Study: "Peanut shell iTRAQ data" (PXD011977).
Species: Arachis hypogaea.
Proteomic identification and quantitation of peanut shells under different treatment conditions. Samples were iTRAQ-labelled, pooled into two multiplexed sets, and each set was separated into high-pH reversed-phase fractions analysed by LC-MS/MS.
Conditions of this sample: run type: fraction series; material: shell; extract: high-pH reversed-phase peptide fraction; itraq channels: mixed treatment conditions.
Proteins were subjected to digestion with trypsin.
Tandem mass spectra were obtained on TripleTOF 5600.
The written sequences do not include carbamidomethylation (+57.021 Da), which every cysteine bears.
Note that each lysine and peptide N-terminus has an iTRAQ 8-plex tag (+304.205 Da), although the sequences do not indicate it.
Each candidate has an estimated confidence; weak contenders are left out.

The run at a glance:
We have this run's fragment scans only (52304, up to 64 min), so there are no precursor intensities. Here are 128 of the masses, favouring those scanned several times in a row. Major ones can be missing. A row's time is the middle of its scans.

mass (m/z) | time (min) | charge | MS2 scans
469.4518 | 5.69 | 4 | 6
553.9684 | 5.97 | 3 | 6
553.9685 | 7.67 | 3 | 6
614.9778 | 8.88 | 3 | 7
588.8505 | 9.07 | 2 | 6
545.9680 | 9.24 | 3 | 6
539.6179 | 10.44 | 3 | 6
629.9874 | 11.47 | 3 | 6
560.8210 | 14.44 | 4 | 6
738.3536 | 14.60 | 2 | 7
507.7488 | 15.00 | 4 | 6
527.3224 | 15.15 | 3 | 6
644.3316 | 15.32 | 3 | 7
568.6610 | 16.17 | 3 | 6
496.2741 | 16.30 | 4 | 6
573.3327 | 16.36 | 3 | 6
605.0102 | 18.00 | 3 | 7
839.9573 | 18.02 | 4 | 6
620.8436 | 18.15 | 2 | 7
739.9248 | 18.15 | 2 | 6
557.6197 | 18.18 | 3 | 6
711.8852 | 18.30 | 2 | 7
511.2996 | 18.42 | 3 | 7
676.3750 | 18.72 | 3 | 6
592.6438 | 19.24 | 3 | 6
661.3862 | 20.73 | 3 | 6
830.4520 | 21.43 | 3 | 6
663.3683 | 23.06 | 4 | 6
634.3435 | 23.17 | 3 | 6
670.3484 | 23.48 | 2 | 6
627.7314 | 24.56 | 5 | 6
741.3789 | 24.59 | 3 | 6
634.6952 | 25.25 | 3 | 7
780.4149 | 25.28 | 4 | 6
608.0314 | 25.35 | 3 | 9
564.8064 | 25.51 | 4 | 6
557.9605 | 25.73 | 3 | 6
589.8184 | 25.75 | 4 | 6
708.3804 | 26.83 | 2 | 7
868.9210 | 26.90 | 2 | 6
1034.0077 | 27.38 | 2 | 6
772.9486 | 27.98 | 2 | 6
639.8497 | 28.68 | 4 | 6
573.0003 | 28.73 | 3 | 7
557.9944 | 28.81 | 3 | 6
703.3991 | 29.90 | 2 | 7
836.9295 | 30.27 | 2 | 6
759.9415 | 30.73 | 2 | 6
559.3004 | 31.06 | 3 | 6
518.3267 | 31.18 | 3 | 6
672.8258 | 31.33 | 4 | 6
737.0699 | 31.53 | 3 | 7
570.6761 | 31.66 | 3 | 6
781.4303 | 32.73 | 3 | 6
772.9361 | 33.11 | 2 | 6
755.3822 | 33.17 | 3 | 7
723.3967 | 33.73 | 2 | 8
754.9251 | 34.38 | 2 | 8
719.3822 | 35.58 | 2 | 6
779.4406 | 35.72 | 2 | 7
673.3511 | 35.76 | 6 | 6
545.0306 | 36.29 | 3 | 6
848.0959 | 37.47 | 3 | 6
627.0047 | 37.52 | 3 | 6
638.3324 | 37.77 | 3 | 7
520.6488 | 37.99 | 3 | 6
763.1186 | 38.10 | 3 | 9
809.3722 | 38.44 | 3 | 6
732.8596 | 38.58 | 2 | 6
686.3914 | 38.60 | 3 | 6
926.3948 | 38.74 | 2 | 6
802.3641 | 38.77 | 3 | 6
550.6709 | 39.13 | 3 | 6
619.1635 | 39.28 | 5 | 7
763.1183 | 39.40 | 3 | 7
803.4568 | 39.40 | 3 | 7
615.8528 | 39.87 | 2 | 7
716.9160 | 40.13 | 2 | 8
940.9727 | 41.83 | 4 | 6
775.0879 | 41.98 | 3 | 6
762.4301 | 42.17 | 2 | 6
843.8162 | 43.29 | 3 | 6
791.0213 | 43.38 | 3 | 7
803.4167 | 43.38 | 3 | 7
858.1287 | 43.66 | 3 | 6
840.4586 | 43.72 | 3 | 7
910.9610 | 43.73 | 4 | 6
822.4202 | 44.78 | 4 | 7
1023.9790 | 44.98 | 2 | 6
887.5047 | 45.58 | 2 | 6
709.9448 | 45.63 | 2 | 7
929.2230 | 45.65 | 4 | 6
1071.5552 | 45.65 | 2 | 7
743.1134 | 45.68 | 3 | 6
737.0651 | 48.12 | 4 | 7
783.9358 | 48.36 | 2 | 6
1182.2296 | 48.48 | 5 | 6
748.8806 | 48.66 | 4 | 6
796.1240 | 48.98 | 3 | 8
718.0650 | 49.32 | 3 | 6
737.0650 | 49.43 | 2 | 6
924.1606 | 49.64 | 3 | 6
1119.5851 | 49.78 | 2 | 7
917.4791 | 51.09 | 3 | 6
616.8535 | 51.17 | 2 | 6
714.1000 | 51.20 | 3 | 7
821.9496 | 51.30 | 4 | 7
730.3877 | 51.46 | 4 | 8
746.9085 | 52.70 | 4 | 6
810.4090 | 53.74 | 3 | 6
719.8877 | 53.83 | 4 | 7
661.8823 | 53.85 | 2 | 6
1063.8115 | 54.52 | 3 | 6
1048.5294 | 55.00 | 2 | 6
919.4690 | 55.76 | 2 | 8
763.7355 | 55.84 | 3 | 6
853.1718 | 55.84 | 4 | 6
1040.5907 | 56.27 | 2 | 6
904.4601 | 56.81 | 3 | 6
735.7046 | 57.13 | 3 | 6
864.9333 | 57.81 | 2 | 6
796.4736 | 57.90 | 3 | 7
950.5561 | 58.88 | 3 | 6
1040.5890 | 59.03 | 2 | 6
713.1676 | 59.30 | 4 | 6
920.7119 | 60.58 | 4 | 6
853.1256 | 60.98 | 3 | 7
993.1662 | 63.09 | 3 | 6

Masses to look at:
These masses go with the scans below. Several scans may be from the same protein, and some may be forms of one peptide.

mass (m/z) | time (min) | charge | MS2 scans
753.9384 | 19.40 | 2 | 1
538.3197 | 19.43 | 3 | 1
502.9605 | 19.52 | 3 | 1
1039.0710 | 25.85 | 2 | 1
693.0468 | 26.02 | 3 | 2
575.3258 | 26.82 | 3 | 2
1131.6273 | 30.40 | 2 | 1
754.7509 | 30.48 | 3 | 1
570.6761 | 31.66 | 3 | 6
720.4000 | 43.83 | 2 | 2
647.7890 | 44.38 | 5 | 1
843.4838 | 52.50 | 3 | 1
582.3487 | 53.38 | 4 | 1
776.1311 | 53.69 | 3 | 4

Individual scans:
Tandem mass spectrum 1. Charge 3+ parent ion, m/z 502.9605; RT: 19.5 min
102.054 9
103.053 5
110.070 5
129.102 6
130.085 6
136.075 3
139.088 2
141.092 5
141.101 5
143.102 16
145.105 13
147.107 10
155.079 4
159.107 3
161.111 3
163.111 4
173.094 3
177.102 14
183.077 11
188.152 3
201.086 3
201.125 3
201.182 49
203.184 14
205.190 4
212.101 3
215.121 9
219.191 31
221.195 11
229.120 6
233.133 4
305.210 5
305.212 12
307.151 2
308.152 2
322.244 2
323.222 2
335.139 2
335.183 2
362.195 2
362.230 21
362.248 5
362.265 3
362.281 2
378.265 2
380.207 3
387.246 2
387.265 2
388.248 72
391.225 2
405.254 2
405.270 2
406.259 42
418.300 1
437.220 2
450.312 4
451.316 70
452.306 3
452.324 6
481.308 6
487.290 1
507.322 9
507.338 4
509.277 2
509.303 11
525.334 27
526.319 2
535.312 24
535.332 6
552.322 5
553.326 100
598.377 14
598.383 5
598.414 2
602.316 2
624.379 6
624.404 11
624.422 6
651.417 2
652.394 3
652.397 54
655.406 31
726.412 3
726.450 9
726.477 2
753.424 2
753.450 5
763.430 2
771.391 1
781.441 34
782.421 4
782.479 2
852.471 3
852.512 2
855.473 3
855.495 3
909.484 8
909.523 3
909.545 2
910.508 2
Proposed peptide: TFVEAGFK, 0.99
Source protein: Carbamoyl phosphate synthase arginine-specific large chain, chloroplastic (Ahy_A08g039279, A0A445BW99)
Annotation: 102.054 imm. E; 183.077 int(EA-H2O); 201.086 int(EA); 229.120 int(VE); 305.212 intact tag; 378.265 a1; 406.259 b1; 451.316 y1; 525.334 a2; 535.312 b2-H2O; 553.326 b2; 598.383 y2; 624.404 a3; 652.397 b3; 655.406 y3; 726.450 y4; 763.430 b4-H2O; 781.441 b4; 852.471 b5; 855.495 y5; 909.484 b6

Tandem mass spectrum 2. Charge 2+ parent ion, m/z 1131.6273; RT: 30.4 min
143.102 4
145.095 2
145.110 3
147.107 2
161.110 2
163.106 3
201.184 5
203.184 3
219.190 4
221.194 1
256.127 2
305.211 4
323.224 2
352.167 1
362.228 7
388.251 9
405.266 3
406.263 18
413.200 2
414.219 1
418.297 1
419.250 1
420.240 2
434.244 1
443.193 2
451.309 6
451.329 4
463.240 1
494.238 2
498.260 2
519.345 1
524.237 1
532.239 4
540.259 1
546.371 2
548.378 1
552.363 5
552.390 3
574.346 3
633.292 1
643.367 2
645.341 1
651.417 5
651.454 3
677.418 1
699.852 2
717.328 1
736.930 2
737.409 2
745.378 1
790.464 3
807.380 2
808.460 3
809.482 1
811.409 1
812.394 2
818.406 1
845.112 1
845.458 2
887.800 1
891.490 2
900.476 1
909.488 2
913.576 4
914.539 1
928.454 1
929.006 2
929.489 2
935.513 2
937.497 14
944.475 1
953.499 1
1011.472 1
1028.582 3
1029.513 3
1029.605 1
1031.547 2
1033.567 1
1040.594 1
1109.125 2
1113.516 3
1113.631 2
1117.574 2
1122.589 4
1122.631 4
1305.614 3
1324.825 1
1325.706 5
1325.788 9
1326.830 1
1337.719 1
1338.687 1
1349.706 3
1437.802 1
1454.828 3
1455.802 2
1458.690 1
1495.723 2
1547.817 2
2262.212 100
Proposed peptide: TPASFEPSIDYVVTK, 0.99
Source protein: Carbamoyl phosphate synthase arginine-specific large chain, chloroplastic (Ahy_A08g039279, A0A445BW99)
Annotation: 406.263 b1; 451.309 y1; 552.363 y2; 574.346 b3; 643.367 b4-H2O; 808.460 b5; 913.576 y5; 929.006 y14++; 937.497 b6; 1028.582 y6; 1122.631 precursor-H2O++; 1325.788 y9; 1349.706 b10; 1437.802 y10-NH3; 1454.828 y10

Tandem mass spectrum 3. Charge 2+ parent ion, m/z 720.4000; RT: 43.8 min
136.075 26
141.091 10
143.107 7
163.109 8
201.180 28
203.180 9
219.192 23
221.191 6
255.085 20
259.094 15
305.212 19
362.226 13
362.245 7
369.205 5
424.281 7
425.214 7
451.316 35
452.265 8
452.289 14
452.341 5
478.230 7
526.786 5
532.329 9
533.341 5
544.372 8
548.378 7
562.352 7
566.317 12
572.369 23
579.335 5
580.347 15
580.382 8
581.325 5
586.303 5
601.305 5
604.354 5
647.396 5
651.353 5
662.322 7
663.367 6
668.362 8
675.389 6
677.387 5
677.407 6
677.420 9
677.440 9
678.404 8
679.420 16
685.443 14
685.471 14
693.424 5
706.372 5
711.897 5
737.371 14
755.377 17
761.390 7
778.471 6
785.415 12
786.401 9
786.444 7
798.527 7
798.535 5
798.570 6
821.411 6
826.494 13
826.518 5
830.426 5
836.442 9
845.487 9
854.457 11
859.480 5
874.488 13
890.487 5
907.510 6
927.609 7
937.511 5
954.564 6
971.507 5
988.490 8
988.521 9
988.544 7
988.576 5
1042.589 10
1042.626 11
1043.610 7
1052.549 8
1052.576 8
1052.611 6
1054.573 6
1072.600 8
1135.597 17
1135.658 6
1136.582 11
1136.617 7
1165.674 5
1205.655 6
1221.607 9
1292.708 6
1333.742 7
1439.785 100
Proposed peptide: FNIVEIMGGR, 0.90
Source protein: Uncharacterized protein (Ahy_A04g018372, A0A445DDK0)
Annotation: 305.212 intact tag; 424.281 a1; 566.317 b2; 662.322 y6; 711.897 precursor-NH3++; 761.390 y7; 778.471 b4; 874.488 y8; 890.487 b5-NH3; 907.510 b5; 971.507 y9-NH3; 988.521 y9; 1439.785 precursor

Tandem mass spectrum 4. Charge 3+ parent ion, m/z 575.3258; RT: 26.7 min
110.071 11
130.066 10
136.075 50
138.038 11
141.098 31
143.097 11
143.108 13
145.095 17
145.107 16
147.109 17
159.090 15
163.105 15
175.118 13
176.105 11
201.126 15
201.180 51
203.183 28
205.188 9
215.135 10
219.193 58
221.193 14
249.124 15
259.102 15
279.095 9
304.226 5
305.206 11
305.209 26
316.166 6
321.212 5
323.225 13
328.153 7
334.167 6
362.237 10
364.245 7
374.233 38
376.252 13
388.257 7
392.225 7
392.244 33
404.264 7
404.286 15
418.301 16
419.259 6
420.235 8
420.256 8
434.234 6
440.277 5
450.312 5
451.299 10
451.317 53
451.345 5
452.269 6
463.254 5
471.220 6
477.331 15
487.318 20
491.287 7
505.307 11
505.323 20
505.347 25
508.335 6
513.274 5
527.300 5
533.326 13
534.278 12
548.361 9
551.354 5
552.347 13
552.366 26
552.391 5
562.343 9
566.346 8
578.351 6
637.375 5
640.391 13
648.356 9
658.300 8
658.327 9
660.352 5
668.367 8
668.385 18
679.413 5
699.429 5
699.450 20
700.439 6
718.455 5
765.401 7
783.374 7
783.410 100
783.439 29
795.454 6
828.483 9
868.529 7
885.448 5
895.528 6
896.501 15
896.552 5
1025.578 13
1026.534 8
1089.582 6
Proposed peptide: SLYDIEFTK, 0.99
Source protein: Carbamoyl phosphate synthase arginine-specific large chain, chloroplastic (Ahy_A08g039279, A0A445BW99)
Annotation: 136.075 imm. Y; 305.209 intact tag; 364.245 a1; 392.244 b1; 451.317 y1; 477.331 a2; 487.318 b2-H2O; 505.323 b2; 552.366 y2; 640.391 a3; 668.385 b3; 699.429 y3; 765.401 b4-H2O; 783.410 b4; 828.483 y4; 896.501 b5

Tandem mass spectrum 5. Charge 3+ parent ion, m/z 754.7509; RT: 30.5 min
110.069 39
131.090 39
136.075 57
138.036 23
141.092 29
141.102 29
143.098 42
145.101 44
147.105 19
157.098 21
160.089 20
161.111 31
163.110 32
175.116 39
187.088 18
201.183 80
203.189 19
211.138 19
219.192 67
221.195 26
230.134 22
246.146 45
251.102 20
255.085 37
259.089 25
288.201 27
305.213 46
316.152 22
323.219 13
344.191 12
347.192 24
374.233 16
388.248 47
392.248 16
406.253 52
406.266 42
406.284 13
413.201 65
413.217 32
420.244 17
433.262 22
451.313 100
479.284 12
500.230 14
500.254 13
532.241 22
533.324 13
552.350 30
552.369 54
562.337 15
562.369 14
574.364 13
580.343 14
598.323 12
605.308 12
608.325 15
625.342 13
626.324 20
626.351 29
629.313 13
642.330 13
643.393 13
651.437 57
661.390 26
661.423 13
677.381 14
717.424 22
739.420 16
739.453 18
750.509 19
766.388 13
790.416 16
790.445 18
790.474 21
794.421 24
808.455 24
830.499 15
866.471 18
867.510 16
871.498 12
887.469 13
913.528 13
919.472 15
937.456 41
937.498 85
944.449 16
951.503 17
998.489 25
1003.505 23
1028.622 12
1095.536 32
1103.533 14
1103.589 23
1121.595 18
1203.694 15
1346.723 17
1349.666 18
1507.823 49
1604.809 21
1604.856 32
The same neutral mass as scan 2, at another charge and at about the same time. Recurring here: scan 2's b1, b5, b6, y1 and y2.
Proposed peptide: TPASFEPSIDYVVTK, 0.99
Source protein: Carbamoyl phosphate synthase arginine-specific large chain, chloroplastic (Ahy_A08g039279, A0A445BW99)
Annotation: 136.075 imm. Y; 305.213 intact tag; 316.152 int(SID); 406.266 b1; 451.313 y1; 532.241 int(PASFE); 552.369 y2; 562.337 y7-H2O++; 574.364 b3; 651.437 y3; 661.390 b4; 750.509 y4; 790.445 b5-H2O; 808.455 b5; 919.472 b6-H2O; 937.498 b6; 1103.589 b8-H2O; 1121.595 b8; 1349.666 b10

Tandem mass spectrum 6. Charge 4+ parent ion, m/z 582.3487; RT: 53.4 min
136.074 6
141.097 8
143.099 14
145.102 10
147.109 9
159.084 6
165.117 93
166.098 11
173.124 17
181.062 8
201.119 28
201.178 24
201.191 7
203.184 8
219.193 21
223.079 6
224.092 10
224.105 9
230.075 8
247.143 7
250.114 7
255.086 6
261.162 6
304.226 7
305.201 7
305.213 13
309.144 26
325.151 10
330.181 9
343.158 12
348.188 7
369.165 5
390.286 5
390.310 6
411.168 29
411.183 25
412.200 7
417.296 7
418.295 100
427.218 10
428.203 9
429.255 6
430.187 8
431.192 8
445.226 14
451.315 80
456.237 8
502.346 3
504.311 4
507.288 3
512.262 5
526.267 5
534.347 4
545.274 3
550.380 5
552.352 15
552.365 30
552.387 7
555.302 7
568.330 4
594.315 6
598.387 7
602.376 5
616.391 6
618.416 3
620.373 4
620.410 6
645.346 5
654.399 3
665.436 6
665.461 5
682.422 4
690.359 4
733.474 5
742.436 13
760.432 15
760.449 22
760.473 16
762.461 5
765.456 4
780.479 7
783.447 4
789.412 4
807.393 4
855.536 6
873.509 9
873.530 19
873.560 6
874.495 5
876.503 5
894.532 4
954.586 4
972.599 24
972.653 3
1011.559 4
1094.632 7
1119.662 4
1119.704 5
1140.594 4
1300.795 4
Proposed peptide: LPTSGIVFLSLNDLTK, 0.50; LPTSGIVFISLNDLTK, 0.50
The sequence fits with Ile and with Leu.
Source protein: Carbamoyl phosphate synthase arginine-specific large chain, chloroplastic (Ahy_A08g039279, A0A445BW99)
Annotation for the leading candidate: 305.213 intact tag; 330.181 int(FLS-H2O); 343.158 int(LND); 348.188 int(FLS); 390.310 a1; 418.295 b1; 451.315 y1; 504.311 y6++; 534.347 y2-H2O; 552.365 y2; 598.387 b3-H2O; 616.391 b3; 665.461 y3; 742.436 b5-H2O; 760.449 b5; 762.461 y4-H2O; 780.479 y4; 855.536 b6-H2O; 873.530 b6; 876.503 y5-H2O; 894.532 y5; 954.586 b7-H2O; 972.599 b7; 1094.632 y7; 1119.662 b8

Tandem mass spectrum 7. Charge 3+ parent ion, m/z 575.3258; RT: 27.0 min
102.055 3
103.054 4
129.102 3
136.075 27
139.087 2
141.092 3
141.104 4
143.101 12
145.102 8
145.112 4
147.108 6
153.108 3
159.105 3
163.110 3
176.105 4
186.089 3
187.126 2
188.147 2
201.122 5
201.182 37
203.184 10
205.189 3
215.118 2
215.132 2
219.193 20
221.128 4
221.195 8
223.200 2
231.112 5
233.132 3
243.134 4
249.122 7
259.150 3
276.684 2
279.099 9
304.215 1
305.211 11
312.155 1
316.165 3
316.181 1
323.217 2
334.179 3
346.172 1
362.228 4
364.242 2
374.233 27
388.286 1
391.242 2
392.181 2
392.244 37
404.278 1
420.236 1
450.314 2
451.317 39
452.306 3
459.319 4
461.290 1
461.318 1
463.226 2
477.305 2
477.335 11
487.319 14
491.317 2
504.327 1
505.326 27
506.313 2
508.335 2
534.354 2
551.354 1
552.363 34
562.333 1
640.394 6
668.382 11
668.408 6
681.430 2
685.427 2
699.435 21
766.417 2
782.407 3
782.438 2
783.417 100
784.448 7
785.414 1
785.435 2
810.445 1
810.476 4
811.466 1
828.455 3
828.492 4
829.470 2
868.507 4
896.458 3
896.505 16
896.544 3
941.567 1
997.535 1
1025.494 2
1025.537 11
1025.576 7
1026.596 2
Same precursor as scan 4 and at about the same time. Shared peaks include scan 4's b2, b3, b4, b5, y1, y2, y3 and y4.
Proposed peptide: SLYDIEFTK, 0.99
Source protein: Carbamoyl phosphate synthase arginine-specific large chain, chloroplastic (Ahy_A08g039279, A0A445BW99)
Annotation: 102.055 imm. E; 136.075 imm. Y; 221.128 int(FT-CO); 231.112 int(FT-H2O); 243.134 int(IE); 249.122 int(FT); 276.684 y2++; 279.099 int(YD); 305.211 intact tag; 392.181 int(LYD); 392.244 b1; 451.317 y1; 477.335 a2; 487.319 b2-H2O; 505.326 b2; 534.354 y2-H2O; 552.363 y2; 640.394 a3; 668.382 b3; 681.430 y3-H2O; 699.435 y3; 783.417 b4; 810.476 y4-H2O; 811.466 y4-NH3; 828.492 y4; 868.507 a5; 896.505 b5; 941.567 y5; 1025.537 b6

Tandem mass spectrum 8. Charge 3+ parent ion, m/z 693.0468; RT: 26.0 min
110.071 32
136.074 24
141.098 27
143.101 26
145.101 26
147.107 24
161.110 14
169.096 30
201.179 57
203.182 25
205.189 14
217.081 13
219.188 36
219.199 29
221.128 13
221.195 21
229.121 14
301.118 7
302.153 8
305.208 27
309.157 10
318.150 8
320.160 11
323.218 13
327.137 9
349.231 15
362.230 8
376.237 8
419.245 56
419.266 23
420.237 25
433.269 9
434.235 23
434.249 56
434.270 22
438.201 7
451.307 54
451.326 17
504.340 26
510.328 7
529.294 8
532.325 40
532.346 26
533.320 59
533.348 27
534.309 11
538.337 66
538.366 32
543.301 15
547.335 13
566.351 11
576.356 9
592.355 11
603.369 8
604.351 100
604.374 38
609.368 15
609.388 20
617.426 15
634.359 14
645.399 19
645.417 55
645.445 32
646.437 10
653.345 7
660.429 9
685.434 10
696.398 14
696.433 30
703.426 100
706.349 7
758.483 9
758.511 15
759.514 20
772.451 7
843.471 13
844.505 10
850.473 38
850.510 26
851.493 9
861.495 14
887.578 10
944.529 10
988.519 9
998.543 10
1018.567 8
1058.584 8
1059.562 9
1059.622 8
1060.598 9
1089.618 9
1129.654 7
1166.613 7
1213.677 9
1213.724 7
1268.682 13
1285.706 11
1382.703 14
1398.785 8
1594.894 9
Proposed peptide: EVAVFPAASESFSK, 0.99
Source protein: hydroxymethylglutaryl-CoA lyase (Ahy_B10g105894, A0A444X932)
Annotation: 305.208 intact tag; 434.249 b1; 451.326 y1; 533.320 b2; 538.337 y2; 576.356 a3; 604.351 b3; 703.426 b4; 772.451 y4; 850.510 b5; 988.519 y6; 1018.567 b7; 1059.562 y7; 1089.618 b8

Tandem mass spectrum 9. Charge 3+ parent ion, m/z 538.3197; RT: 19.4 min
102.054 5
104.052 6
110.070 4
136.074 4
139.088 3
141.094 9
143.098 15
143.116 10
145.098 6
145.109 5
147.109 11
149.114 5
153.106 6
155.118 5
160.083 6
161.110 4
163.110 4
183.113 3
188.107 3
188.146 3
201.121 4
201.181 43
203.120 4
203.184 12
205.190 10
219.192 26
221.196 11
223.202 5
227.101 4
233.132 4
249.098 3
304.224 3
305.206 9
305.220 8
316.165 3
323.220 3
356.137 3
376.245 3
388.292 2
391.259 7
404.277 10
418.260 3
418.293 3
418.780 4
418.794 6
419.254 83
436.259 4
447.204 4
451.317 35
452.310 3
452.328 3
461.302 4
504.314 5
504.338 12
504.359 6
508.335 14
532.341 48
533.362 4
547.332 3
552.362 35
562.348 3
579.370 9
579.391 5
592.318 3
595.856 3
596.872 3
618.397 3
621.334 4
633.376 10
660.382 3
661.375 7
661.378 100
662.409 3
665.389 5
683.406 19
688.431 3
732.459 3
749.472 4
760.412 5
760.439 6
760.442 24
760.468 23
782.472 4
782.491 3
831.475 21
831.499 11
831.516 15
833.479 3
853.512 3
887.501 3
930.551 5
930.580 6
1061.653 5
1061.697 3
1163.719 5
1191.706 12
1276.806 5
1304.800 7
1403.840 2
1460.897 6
Proposed peptide: NIEVAVMTK, 0.99
Source protein: Proteasome subunit alpha type (Ahy_A01g003955, A0A445EUM0)
Annotation: 102.054 imm. E; 104.052 imm. M; 391.259 a1; 418.260 y5-H2O++; 419.254 b1; 451.317 y1; 504.338 a2; 532.341 b2; 552.362 y2; 633.376 a3; 661.378 b3; 665.389 y3-H2O; 683.406 y3; 760.442 b4; 782.472 y4; 831.499 b5; 853.512 y5; 930.551 b6

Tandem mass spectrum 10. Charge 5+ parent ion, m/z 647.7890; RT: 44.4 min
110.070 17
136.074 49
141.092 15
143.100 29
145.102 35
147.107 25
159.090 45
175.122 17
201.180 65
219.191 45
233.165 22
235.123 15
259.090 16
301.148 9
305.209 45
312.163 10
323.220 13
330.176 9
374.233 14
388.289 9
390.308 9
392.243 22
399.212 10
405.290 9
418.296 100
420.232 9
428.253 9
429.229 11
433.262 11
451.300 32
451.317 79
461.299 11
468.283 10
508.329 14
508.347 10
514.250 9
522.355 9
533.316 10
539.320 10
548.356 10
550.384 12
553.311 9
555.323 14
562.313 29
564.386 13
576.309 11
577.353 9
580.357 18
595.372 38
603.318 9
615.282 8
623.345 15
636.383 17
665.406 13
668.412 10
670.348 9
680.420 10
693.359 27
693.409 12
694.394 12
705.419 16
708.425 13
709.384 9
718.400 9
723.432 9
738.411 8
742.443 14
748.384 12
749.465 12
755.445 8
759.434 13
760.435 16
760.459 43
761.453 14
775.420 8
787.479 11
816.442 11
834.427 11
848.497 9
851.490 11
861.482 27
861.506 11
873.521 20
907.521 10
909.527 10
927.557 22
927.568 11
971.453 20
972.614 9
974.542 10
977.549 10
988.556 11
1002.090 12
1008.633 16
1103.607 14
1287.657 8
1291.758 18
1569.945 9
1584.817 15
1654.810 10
Proposed peptide: LPTSGIVFLSLNDLTKPHLEK, 0.50; LPTSGIVFISLNDLTKPHLEK, 0.50
The sequence fits with Ile and with Leu.
Source protein: Carbamoyl phosphate synthase arginine-specific large chain, chloroplastic (Ahy_A08g039279, A0A445BW99)
Annotation for the leading candidate: 110.070 imm. H; 390.308 a1; 418.296 b1; 451.317 y1; 580.357 y2; 680.420 y6++; 742.443 b5-H2O; 760.459 b5; 873.521 b6; 907.521 y19+++; 927.557 y5; 972.614 b7; 1002.090 y12++

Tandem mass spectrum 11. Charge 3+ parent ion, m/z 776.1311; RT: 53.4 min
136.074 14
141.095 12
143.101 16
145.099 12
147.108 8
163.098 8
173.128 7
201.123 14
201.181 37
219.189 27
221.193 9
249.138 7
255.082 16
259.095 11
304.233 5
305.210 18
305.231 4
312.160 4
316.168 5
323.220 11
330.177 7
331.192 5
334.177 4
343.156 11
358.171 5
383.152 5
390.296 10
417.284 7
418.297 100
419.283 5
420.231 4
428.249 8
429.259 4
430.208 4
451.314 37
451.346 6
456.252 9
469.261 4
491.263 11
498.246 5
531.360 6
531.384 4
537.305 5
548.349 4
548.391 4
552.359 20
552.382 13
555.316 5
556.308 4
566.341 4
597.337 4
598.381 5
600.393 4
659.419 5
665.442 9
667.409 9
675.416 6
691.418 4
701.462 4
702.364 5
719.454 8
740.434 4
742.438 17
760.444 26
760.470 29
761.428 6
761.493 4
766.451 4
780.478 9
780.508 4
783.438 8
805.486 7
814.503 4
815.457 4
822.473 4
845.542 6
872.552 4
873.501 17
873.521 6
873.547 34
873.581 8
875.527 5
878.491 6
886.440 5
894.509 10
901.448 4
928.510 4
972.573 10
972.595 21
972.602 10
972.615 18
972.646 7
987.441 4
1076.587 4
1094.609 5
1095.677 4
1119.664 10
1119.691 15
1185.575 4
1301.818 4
Proposed peptide: LPTSGIVFLSLNDLTK, 0.50; LPTSGIVFISLNDLTK, 0.50
The sequence fits with Ile and with Leu.
Source protein: Carbamoyl phosphate synthase arginine-specific large chain, chloroplastic (Ahy_A08g039279, A0A445BW99)
Annotation for the leading candidate: 305.210 intact tag; 343.156 int(LND); 390.296 a1; 418.297 b1; 428.249 int(LSLN); 451.314 y1; 552.359 y2; 598.381 b3-H2O; 665.442 y3; 742.438 b5-H2O; 760.444 b5; 780.478 y4; 873.547 b6; 894.509 y5; 972.602 b7; 1094.609 y7; 1119.664 b8

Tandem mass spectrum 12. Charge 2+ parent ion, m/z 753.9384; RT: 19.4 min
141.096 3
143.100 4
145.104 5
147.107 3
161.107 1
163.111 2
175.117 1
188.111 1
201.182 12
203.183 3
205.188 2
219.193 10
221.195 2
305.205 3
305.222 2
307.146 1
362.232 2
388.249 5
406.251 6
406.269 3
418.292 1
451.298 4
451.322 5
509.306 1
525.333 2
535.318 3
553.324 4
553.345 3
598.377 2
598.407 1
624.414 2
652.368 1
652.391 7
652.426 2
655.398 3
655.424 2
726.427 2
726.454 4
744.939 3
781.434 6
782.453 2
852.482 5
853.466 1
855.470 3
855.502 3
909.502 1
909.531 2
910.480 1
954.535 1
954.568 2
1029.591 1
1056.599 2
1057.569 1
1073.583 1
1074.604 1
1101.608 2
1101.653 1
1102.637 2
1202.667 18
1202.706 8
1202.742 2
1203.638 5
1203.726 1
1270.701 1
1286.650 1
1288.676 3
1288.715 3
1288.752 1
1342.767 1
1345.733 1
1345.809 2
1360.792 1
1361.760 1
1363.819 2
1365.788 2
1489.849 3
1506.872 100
Same neutral mass as scan 1, in a different charge state and at about the same time. The peaks in common include that scan's b4, b5, b6, y1, y2, y3, y4 and y5.
Proposed peptide: TFVEAGFK, 0.99
Source protein: Carbamoyl phosphate synthase arginine-specific large chain, chloroplastic (Ahy_A08g039279, A0A445BW99)
Annotation: 451.322 y1; 525.333 a2; 535.318 b2-H2O; 553.324 b2; 598.377 y2; 624.414 a3; 652.391 b3; 655.398 y3; 726.454 y4; 744.939 precursor-H2O++; 781.434 b4; 852.482 b5; 855.502 y5; 909.502 b6; 954.568 y6; 1101.608 y7; 1506.872 precursor

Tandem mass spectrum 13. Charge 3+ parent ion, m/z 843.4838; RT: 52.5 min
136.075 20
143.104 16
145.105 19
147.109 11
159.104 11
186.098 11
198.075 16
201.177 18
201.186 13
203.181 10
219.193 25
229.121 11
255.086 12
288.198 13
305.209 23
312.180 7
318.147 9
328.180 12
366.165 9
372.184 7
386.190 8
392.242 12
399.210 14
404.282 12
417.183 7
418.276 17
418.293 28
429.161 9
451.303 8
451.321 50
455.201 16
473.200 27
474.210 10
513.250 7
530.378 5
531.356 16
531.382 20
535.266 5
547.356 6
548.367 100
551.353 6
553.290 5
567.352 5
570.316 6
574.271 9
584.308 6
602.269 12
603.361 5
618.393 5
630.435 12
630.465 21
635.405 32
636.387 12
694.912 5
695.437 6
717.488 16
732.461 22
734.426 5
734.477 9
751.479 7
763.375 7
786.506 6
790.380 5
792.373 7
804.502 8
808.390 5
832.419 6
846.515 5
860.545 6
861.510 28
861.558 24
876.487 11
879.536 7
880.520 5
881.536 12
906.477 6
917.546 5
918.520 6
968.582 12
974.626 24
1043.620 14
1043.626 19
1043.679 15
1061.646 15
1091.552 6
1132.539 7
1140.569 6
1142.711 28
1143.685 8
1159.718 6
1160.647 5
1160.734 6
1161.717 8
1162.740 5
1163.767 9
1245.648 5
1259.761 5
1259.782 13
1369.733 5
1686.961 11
Proposed peptide: LLVSSGLSVVEATSFVSPK, 0.90
Source protein: hydroxymethylglutaryl-CoA lyase (Ahy_B10g105894, A0A444X932)
Annotation: 418.293 b1; 451.321 y1; 531.382 b2; 548.367 y2; 635.405 y3; 717.488 b4; 734.426 y11++; 734.477 y4; 786.506 b5-H2O; 804.502 b5; 881.536 y5; 968.582 y6; 974.626 b7; 1043.626 b8-H2O; 1061.646 b8; 1142.711 b9-H2O; 1160.734 b9; 1259.782 b10

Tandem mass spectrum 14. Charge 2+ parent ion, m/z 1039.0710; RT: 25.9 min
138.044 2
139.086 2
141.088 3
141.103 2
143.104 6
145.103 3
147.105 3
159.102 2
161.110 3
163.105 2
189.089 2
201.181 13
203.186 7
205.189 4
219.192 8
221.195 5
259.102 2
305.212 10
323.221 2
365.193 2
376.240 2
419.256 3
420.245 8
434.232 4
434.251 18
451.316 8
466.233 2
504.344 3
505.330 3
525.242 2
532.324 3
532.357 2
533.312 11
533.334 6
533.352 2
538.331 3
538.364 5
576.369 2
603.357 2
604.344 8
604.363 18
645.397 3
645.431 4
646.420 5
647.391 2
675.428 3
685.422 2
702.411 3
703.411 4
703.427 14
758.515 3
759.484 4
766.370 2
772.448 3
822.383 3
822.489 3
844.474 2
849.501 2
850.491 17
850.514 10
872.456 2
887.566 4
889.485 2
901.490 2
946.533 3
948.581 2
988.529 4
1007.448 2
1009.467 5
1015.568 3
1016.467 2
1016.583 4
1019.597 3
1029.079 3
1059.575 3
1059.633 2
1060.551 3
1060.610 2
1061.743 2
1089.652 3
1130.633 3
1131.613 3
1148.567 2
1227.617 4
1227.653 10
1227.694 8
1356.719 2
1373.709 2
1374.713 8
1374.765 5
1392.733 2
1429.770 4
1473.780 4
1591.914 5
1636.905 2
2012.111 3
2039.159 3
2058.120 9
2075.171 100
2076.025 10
The same neutral mass as scan 8, in a different charge state and at about the same time. Shared peaks include that scan's b2, b3, b4, b5, y1, y4, y6 and y7.
Proposed peptide: EVAVFPAASESFSK, 0.99
Source protein: hydroxymethylglutaryl-CoA lyase (Ahy_B10g105894, A0A444X932)
Annotation: 305.212 intact tag; 434.251 b1; 451.316 y1; 505.330 a2; 533.334 b2; 576.369 a3; 604.363 b3; 675.428 a4; 685.422 y3; 703.427 b4; 772.448 y4; 850.491 b5; 901.490 y5; 988.529 y6; 1059.575 y7; 1227.653 y9; 1356.719 y10-H2O; 1374.713 y10; 1392.733 b11; 1473.780 y11

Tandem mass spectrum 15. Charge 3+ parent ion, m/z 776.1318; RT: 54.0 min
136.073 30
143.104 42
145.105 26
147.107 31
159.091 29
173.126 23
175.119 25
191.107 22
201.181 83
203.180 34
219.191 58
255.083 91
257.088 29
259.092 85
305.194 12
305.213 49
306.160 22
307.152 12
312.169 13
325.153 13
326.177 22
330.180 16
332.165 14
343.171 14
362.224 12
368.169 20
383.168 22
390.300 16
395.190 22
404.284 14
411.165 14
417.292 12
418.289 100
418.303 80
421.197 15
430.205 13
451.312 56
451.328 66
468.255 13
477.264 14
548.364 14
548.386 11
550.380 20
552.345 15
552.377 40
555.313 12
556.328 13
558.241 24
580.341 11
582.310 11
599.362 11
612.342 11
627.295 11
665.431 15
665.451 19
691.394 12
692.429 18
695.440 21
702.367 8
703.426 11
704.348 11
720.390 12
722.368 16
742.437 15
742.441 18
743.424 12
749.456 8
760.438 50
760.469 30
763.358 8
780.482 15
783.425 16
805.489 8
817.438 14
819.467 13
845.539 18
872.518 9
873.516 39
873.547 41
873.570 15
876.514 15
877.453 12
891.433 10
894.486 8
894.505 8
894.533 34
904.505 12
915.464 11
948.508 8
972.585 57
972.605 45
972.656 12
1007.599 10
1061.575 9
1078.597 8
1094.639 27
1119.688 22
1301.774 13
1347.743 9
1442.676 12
Proposed peptide: LPTSGIVFLSLNDLTK, 0.50; LPTSGIVFISLNDLTK, 0.50
The sequence fits with Ile and with Leu.
Source protein: Carbamoyl phosphate synthase arginine-specific large chain, chloroplastic (Ahy_A08g039279, A0A445BW99)
Annotation for the leading candidate: 305.213 intact tag; 390.300 a1; 418.303 b1; 451.312 y1; 555.313 int(PTSGIV); 665.451 y3; 703.426 b4; 742.441 b5-H2O; 760.438 b5; 780.482 y4; 845.539 a6; 873.547 b6; 876.514 y5-H2O; 894.533 y5; 972.605 b7; 1007.599 y6; 1094.639 y7; 1119.688 b8; 1301.774 b10-H2O

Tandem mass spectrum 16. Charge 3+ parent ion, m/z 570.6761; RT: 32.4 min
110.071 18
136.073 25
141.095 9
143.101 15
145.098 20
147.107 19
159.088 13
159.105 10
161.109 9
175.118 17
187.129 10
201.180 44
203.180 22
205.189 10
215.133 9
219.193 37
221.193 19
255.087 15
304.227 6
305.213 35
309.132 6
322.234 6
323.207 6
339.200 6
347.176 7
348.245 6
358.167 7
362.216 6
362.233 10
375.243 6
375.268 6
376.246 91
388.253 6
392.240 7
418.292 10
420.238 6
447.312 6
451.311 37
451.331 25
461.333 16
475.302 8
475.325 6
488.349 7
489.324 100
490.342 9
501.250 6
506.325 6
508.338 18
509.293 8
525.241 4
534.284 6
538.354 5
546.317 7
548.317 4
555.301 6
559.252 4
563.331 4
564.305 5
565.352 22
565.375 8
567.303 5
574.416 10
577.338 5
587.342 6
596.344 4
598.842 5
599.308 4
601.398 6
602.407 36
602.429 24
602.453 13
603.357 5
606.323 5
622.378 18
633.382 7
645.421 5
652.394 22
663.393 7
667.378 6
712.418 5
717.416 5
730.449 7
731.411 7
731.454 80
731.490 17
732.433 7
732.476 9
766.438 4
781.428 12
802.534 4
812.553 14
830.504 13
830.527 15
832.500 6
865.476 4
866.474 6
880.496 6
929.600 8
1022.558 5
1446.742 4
Proposed peptide: ALLEVVESGGK, 0.99
Source protein: Proteasome subunit alpha type (Ahy_A01g003955, A0A445EUM0)
Annotation: 348.245 a1; 376.246 b1; 451.311 y1; 461.333 a2; 489.324 b2; 508.338 y2; 565.352 y3; 574.416 a3; 602.407 b3; 652.394 y4; 731.454 b4; 781.428 y5; 830.527 b5; 880.496 y6; 929.600 b6

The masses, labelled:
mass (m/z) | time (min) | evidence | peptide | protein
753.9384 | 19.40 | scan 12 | TFVEAGFK | Carbamoyl phosphate synthase arginine-specific large chain, chloroplastic (A0A445BW99)
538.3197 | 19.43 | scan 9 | NIEVAVMTK | Proteasome subunit alpha type (A0A445EUM0)
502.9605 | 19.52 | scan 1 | TFVEAGFK | Carbamoyl phosphate synthase arginine-specific large chain, chloroplastic (A0A445BW99)
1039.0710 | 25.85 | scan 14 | EVAVFPAASESFSK | hydroxymethylglutaryl-CoA lyase (A0A444X932)
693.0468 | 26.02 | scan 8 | EVAVFPAASESFSK | hydroxymethylglutaryl-CoA lyase (A0A444X932)
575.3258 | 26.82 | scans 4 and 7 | SLYDIEFTK | Carbamoyl phosphate synthase arginine-specific large chain, chloroplastic (A0A445BW99)
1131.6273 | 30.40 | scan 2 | TPASFEPSIDYVVTK | Carbamoyl phosphate synthase arginine-specific large chain, chloroplastic (A0A445BW99)
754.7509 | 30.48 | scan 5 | TPASFEPSIDYVVTK | Carbamoyl phosphate synthase arginine-specific large chain, chloroplastic (A0A445BW99)
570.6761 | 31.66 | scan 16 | ALLEVVESGGK | Proteasome subunit alpha type (A0A445EUM0)
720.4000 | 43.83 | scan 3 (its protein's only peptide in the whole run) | FNIVEIMGGR | Uncharacterized protein (A0A445DDK0) (rests on one peptide)
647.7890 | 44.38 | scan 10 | LPTSGIVFLSLNDLTKPHLEK (I or L uncertain) | Carbamoyl phosphate synthase arginine-specific large chain, chloroplastic (A0A445BW99)
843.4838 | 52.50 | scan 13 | LLVSSGLSVVEATSFVSPK | hydroxymethylglutaryl-CoA lyase (A0A444X932)
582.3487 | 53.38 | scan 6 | LPTSGIVFLSLNDLTK (I or L uncertain) | Carbamoyl phosphate synthase arginine-specific large chain, chloroplastic (A0A445BW99)
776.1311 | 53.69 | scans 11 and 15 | LPTSGIVFLSLNDLTK (I or L uncertain) | Carbamoyl phosphate synthase arginine-specific large chain, chloroplastic (A0A445BW99)

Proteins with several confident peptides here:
- Scans 1, 2, 4, 5, 6, 7, 10, 11, 12 and 15: 5 peptides of Carbamoyl phosphate synthase arginine-specific large chain, chloroplastic (Ahy_A08g039279, A0A445BW99). These scans cover residues 433-447, 976-984, 1042-1062 and 1066-1073 of its 1179 residues.
- Scans 8, 13 and 14: 2 peptides of hydroxymethylglutaryl-CoA lyase (Ahy_B10g105894, A0A444X932). These scans cover residues 150-168 and 211-224 of its 444 residues.
- Scans 9 and 16: 2 peptides of Proteasome subunit alpha type (Ahy_A01g003955, A0A445EUM0). These scans cover residues 193-212 of its 249 residues.